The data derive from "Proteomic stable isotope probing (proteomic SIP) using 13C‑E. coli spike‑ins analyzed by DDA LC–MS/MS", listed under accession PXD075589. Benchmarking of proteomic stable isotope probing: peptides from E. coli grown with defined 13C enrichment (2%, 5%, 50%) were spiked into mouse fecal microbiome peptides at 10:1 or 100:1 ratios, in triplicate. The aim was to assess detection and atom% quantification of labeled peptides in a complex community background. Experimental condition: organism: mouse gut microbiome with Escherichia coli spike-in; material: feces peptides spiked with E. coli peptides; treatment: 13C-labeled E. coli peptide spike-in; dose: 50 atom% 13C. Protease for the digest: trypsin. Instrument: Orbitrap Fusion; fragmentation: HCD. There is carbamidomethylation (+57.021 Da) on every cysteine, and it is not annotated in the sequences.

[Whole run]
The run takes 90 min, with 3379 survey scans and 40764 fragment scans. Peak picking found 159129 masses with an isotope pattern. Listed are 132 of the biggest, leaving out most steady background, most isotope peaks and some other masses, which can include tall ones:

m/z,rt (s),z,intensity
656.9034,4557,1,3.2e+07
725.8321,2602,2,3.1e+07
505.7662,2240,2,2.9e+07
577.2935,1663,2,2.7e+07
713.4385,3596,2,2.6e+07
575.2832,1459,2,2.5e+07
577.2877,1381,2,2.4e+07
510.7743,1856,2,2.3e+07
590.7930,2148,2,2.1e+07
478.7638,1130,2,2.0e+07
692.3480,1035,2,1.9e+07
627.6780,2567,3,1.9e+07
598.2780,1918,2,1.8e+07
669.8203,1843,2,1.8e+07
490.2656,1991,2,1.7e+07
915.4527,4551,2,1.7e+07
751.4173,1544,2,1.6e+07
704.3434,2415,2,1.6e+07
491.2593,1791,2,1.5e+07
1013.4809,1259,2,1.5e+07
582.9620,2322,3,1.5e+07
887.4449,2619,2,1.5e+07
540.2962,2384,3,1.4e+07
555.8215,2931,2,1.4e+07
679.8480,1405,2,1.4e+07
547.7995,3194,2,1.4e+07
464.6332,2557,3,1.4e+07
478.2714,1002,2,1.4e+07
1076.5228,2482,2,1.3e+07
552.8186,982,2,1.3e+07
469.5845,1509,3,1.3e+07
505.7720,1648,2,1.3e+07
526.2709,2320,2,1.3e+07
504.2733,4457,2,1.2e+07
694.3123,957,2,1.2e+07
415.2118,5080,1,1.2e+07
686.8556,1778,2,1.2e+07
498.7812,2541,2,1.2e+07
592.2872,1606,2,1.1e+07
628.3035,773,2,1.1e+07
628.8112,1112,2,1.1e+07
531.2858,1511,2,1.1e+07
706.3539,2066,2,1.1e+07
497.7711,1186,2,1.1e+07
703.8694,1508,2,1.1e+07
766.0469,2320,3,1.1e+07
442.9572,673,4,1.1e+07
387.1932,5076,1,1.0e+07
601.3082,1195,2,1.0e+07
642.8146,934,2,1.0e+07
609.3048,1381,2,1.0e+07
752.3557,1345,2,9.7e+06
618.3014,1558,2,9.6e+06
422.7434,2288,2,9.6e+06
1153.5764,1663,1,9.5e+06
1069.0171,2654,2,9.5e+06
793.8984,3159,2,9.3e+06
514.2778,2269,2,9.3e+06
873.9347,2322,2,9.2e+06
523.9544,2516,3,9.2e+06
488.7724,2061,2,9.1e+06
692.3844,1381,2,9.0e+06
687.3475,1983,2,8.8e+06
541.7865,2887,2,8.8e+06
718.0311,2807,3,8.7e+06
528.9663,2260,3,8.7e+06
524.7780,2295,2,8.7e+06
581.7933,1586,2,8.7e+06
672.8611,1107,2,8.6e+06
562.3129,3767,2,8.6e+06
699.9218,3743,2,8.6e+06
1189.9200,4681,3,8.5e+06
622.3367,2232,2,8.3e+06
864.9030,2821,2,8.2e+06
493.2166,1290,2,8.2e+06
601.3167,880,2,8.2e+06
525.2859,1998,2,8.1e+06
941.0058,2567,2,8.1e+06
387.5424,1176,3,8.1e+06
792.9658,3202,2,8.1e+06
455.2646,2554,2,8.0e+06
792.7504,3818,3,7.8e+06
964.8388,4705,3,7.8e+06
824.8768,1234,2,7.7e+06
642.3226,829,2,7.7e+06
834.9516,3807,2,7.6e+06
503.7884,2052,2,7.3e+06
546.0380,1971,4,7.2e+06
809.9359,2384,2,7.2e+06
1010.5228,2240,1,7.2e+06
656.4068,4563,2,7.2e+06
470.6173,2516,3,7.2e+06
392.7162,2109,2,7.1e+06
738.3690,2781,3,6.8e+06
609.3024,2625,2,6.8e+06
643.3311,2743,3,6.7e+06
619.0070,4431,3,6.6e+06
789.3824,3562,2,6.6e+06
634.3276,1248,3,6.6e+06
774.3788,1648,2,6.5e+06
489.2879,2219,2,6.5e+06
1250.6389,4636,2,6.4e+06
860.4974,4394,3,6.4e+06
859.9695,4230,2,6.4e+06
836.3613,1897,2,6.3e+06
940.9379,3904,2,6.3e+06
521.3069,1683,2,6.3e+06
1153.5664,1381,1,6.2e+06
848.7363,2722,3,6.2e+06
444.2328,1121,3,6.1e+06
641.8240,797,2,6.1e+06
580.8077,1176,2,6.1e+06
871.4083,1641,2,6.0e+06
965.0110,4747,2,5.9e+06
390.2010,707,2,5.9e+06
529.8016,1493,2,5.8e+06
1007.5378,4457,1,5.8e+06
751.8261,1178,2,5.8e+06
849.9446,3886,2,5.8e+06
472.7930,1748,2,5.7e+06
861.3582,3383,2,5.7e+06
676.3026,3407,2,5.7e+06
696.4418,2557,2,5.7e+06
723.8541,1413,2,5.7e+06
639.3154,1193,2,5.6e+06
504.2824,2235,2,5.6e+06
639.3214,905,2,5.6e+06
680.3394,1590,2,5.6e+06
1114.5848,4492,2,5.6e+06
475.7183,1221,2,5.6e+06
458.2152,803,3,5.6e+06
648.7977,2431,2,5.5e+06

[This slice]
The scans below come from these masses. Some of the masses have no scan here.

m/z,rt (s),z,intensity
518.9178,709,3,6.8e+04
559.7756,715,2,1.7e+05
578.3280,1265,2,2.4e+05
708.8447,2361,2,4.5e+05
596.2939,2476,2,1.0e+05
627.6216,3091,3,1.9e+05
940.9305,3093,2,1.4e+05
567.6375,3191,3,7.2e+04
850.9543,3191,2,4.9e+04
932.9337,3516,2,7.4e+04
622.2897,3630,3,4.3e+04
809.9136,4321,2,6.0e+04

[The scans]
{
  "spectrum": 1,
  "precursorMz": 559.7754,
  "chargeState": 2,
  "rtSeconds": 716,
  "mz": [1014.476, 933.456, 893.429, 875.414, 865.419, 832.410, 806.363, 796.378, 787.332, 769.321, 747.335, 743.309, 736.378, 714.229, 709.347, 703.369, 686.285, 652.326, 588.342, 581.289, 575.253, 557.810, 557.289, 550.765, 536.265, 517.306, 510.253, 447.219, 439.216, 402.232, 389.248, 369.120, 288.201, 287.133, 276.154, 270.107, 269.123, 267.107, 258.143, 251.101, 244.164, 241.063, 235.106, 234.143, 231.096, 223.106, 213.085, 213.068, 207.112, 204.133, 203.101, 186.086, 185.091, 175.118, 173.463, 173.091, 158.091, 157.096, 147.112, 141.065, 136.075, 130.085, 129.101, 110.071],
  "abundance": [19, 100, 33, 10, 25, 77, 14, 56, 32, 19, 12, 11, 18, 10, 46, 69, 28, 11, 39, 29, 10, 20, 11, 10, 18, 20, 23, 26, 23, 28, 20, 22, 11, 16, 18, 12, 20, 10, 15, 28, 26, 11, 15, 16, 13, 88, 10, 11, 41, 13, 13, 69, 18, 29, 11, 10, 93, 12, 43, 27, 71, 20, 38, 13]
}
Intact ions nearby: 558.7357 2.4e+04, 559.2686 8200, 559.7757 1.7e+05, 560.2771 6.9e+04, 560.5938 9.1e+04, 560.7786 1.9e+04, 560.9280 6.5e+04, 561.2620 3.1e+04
Leading candidate: NATEDAQTLR
Probability: 0.99
Explained peaks: y8 (933.456), a2 (158.091), y7 (832.410), y6 (703.369), b2 (186.086), y5 (588.342), y1 (175.118), y4 (517.306), b3-H2O (269.123), y3 (389.248), b3 (287.133), b3-NH3 (270.107), y2 (288.201), p-H2O++ (550.765)

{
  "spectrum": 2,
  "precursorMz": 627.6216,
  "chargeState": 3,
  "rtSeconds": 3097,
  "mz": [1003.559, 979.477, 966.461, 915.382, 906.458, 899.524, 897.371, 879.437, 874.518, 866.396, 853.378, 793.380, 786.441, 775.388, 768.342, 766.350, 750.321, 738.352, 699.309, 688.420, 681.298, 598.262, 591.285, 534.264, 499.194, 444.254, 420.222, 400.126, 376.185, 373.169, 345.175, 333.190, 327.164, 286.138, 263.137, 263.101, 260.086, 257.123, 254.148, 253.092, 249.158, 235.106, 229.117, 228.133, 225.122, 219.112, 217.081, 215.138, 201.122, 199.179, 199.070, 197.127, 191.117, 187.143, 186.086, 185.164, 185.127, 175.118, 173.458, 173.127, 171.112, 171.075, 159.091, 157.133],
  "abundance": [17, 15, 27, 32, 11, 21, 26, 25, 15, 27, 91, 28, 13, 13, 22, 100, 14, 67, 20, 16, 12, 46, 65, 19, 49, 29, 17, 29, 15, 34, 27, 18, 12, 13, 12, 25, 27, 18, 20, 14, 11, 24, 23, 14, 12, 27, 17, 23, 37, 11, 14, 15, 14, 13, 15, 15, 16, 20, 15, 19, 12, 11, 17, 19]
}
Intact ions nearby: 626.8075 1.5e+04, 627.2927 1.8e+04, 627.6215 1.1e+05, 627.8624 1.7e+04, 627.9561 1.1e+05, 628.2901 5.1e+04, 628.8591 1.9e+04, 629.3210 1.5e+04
Leading candidate: DHM(ox)VVTSELDFGNSWK
Probability: 0.99
Explained peaks: y7 (853.378), y6 (738.352), y5 (591.285), b4 (499.194), b5 (598.262), b8 (915.382), b3 (400.126), y8 (966.461), b8-H2O (897.371), b6 (699.309), y4 (534.264), y2 (333.190), immonium W (159.091), y3 (420.222), internal-LDF (376.185), b2 (253.092), b6-H2O (681.298)

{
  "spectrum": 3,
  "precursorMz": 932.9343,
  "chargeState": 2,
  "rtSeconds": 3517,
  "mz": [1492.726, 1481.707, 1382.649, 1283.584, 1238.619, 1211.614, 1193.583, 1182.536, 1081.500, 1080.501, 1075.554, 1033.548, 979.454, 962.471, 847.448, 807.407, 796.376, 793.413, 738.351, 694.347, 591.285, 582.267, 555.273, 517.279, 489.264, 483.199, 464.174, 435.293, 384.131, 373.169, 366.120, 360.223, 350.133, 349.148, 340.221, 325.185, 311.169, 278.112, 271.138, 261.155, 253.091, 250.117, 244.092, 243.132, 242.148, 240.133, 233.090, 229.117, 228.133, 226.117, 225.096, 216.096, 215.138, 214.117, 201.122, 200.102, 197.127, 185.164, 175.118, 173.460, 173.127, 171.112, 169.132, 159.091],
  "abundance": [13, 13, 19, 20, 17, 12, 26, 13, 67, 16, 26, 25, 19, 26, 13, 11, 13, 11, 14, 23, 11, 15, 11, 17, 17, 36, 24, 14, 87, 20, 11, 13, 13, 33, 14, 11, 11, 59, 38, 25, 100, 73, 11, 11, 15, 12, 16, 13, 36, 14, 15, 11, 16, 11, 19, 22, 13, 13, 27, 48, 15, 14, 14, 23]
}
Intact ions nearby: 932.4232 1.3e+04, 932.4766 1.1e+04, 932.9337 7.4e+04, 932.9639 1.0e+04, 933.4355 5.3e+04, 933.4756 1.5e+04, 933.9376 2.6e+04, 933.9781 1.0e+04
Relative to scan 2, this peptide measures about 15.99 Da lighter. Recurring here: scan 2's b2, y5 and y6. Shifted by that mass: scan 2's b3 to 384.131, b4 to 483.199, b5 to 582.267.
Leading candidate: DHMVVTSELDFGNSWK
Probability: 0.90
Explained peaks: b2 (253.091), b3 (384.131), b4 (483.199), immonium W (159.091), y11 (1283.584), y12 (1382.649), b5 (582.267), a2 (225.096), y6 (738.351), y13 (1481.707), y10 (1182.536), b3-H2O (366.120), y5 (591.285)

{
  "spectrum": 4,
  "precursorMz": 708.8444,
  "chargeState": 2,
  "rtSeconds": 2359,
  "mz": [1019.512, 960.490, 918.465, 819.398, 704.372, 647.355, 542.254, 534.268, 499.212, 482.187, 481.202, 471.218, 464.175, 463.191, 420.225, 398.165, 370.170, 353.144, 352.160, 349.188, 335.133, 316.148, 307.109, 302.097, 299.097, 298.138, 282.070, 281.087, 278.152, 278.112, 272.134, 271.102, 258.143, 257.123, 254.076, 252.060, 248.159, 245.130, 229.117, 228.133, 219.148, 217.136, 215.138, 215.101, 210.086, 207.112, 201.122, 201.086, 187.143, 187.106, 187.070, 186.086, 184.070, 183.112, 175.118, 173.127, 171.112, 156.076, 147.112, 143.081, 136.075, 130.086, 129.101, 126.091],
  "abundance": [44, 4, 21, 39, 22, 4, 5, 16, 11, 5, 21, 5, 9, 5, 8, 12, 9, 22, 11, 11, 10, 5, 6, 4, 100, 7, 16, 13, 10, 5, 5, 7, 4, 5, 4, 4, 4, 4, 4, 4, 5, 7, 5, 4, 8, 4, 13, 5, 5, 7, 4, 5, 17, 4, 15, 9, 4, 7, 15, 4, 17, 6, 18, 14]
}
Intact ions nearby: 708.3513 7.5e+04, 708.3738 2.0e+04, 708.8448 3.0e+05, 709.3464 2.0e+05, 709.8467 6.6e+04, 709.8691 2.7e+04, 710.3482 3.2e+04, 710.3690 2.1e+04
Leading candidate: no confident match

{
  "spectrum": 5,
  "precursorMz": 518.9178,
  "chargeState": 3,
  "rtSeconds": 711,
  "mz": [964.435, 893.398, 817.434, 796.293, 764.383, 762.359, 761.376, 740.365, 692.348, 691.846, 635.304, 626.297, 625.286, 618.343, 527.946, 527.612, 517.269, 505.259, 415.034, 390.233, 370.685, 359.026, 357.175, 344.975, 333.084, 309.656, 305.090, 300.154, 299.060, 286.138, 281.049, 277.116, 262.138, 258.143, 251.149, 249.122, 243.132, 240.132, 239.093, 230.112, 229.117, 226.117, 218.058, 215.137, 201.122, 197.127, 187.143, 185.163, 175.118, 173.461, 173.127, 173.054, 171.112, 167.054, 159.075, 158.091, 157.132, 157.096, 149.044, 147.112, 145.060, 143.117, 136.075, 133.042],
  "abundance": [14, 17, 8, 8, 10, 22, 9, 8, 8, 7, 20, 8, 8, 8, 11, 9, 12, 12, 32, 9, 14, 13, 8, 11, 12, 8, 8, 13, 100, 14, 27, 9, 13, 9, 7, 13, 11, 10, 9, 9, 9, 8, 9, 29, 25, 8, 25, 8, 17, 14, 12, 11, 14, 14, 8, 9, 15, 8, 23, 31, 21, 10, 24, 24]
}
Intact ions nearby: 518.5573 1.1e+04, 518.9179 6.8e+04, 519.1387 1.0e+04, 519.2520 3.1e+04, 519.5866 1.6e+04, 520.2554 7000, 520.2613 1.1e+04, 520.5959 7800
Leading candidate: GDIADHEAQIDKDK
Probability: 0.99
Explained peaks: y1 (147.112), a2 (145.060), y11++ (635.304), b3 (286.138), y2 (262.138), internal-DIA (300.154), y4 (505.259), b2 (173.054), y3 (390.233), a3 (258.143), y11-H2O++ (626.297), y5 (618.343), b4 (357.175), y7 (817.434), y12++ M+1 (692.348), y12++ (691.846)

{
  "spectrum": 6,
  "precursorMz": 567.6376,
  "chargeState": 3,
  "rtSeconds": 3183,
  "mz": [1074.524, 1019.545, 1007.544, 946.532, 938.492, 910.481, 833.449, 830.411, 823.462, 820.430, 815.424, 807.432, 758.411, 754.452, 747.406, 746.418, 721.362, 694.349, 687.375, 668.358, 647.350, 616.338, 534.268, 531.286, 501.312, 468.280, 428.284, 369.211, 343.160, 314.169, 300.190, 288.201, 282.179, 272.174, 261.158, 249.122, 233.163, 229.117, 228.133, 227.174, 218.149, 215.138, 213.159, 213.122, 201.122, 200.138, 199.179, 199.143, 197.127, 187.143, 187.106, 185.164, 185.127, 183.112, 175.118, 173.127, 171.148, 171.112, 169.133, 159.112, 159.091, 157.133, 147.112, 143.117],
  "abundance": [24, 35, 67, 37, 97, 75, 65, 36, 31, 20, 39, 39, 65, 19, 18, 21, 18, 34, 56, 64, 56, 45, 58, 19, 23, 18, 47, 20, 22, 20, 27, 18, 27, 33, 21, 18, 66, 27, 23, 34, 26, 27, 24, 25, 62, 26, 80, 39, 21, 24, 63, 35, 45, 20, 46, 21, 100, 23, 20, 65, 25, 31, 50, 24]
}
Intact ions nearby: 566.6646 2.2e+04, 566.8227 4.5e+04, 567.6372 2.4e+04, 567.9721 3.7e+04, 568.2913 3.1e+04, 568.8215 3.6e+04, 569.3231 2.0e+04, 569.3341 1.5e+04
Leading candidate: KPIEEAFQAADNVLR
Probability: 0.99
Explained peaks: y7 (758.411), b6 (668.358), y6 (687.375), y1 (175.118), y5 (616.338), b7 (815.424), y4 (501.312), b4 (468.280), y2 (288.201)

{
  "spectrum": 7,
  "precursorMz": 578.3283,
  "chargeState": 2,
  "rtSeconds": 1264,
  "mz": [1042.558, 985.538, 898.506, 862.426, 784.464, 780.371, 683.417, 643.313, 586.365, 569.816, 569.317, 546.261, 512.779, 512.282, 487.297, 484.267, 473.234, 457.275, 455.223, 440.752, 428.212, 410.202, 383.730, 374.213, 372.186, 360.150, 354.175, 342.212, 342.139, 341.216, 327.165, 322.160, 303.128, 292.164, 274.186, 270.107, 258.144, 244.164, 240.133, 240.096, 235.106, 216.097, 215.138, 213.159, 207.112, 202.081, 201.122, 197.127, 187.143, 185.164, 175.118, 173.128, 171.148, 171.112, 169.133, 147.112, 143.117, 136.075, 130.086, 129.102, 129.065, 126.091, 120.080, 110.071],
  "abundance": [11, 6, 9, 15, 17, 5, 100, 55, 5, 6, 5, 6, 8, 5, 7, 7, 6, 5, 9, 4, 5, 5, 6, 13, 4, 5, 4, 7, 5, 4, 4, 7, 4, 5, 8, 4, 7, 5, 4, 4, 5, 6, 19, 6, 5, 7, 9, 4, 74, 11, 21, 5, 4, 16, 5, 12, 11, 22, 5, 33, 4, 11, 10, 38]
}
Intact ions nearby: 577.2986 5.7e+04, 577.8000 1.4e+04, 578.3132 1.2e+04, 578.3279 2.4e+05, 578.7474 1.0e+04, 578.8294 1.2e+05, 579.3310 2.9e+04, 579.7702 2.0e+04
Leading candidate: LGSNTPVNVVR
Probability: 0.99
Explained peaks: y6 (683.417), y1 (175.118), y7 (784.464), b2 (171.112), y10 (1042.558), a2 (143.117), y8 (898.506), b5-H2O (455.223), y2 (274.186), y10-H2O++ (512.779), y4 (487.297), y6++ (342.212), b3 (258.144), y9-H2O++ (484.267), p-NH3++ (569.816), y7-H2O++ (383.730), b5 (473.234), y9 (985.538), p-H2O++ (569.317), y5 (586.365), internal-GSNT (360.150), b4 (372.186), y8-H2O++ (440.752), b4-H2O (354.175), internal-SNT (303.128), b3-H2O (240.133)

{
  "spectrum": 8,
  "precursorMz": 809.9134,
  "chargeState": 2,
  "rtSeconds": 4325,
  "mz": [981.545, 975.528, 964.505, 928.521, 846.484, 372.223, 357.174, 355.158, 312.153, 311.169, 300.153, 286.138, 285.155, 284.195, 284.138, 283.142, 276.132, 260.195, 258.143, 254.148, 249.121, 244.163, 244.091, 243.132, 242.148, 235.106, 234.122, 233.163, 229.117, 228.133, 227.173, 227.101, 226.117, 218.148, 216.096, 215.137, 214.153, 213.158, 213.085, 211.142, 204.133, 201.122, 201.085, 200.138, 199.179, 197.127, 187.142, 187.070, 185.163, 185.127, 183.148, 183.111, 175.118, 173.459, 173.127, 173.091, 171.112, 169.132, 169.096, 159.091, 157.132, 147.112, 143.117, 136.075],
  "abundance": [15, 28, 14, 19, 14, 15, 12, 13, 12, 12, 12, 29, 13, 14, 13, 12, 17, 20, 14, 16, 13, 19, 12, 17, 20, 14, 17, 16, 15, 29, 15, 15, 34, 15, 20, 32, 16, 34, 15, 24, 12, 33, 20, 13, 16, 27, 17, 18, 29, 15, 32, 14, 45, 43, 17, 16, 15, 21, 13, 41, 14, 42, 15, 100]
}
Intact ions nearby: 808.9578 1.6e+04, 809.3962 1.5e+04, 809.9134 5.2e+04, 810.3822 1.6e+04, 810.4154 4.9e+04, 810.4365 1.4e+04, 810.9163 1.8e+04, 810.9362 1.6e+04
Leading candidate: GDVDGSIEALSDSLIK
Probability: 0.90
Explained peaks: y1 (147.112), y9 (975.528), y2 (260.195), y8 (846.484)

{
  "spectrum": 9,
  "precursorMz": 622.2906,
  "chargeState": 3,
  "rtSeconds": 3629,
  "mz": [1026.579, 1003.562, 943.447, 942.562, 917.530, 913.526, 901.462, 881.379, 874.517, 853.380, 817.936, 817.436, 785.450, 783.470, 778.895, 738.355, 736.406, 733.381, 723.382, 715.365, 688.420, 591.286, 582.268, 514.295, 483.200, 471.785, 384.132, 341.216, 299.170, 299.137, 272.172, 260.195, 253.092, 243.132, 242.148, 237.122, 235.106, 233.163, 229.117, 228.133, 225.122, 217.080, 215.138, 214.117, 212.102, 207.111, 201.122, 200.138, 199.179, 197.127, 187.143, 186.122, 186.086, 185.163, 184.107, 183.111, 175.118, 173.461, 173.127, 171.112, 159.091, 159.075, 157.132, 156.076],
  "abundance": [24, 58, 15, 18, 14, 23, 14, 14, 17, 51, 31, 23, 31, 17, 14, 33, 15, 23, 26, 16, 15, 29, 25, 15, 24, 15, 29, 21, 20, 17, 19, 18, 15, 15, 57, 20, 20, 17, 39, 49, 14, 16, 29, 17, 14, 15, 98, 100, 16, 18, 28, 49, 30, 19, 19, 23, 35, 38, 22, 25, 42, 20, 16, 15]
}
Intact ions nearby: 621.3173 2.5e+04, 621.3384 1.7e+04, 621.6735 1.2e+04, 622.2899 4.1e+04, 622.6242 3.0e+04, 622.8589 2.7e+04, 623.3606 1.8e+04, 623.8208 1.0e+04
The same neutral mass as scan 3, in a different charge state, but 2 min later. Shared peaks include that scan's b2, b3, b4, b5, y5 and y6.
Leading candidate: DHMVVTSELDFGNSWK
Probability: 0.90
Explained peaks: y7 (853.380), immonium W (159.091), y6 (738.355), b3 (384.132), y5 (591.286), b5 (582.268), b4 (483.200), b2 (253.092), b8-H2O (881.379)

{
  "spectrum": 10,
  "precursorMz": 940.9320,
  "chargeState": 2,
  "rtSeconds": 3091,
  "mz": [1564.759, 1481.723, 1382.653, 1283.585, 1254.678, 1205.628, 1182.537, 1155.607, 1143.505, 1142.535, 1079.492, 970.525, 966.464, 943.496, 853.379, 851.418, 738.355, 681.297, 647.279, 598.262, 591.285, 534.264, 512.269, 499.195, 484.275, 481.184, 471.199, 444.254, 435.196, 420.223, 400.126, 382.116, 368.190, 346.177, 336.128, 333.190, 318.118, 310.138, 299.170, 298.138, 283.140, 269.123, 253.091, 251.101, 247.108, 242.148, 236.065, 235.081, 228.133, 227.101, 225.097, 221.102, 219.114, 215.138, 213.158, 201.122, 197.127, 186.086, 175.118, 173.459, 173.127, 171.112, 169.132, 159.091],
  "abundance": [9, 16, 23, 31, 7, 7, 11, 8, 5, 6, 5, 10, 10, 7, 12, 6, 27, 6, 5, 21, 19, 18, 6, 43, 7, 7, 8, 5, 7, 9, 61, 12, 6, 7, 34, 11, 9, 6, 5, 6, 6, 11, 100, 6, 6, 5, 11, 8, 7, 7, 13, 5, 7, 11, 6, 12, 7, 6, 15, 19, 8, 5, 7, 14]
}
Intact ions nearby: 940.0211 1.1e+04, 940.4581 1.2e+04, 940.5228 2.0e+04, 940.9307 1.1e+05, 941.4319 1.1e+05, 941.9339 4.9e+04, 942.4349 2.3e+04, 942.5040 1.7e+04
Same neutral mass as scan 2, at another charge and at about the same time. Shared peaks include that scan's b5, y2, y3, y4, y5, y6, y7 and y8.
Leading candidate: DHM(ox)VVTSELDFGNSWK
Probability: 0.99
Explained peaks: b2 (253.091), b3 (400.126), b4 (499.195), b3-CH4SO (336.128), y11 (1283.585), y6 (738.355), y12 (1382.653), b5 (598.262), y5 (591.285), y4 (534.264), y13 (1481.723), immonium W (159.091), a2 (225.097), b3-H2O (382.116), internal-VT (201.122), y7 (853.379), y2 (333.190), y10 (1182.537), y8 (966.464), y3 (420.223), y14-CH4SO (1564.759), b2-H2O (235.081), internal-VT-CO (173.127), a4 (471.199), internal-M(ox)VV (346.177), b4-H2O (481.184), b4-CH4SO (435.196), internal-M(ox)V-CO (219.114), b6-H2O (681.297), internal-M(ox)V (247.108), b10-CH4SO (1079.492)

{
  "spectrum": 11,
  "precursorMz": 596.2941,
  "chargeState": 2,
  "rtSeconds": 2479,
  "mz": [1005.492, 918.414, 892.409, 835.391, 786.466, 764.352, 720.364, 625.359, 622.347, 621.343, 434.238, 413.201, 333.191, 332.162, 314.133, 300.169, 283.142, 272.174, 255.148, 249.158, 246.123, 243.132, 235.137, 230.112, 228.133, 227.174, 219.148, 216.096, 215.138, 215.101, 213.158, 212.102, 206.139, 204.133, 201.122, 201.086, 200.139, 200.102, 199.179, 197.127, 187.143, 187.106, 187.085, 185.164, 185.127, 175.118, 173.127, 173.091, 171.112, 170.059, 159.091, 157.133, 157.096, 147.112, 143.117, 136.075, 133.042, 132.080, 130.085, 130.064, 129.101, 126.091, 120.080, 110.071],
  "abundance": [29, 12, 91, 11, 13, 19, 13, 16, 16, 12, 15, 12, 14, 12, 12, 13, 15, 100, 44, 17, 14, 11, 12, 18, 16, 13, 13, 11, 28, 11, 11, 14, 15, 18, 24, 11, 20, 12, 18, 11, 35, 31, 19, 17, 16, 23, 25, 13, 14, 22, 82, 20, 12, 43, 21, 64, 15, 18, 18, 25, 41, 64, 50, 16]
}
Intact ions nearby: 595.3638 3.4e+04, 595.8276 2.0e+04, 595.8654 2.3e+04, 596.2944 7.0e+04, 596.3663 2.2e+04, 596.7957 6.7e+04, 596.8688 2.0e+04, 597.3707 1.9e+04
Leading candidate: WLGDNTATWK
Probability: 0.99
Explained peaks: a2 (272.174), y8 (892.409), immonium W (159.091), y1 (147.112), y1-H2O (129.101), y9 (1005.492), y1-NH3 (130.085), y3 (434.238), y2 (333.191), b2 (300.169), y6 (720.364), y7 (835.391)

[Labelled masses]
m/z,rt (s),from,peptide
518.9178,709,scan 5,GDIADHEAQIDKDK
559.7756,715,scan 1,NATEDAQTLR
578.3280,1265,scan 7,LGSNTPVNVVR
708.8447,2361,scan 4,unlabelled
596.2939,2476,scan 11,WLGDNTATWK
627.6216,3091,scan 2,DHM(ox)VVTSELDFGNSWK
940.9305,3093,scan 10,DHM(ox)VVTSELDFGNSWK
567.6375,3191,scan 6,KPIEEAFQAADNVLR
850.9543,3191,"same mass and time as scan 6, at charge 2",KPIEEAFQAADNVLR
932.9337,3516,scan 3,DHMVVTSELDFGNSWK
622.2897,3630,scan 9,DHMVVTSELDFGNSWK
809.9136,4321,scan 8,GDVDGSIEALSDSLIK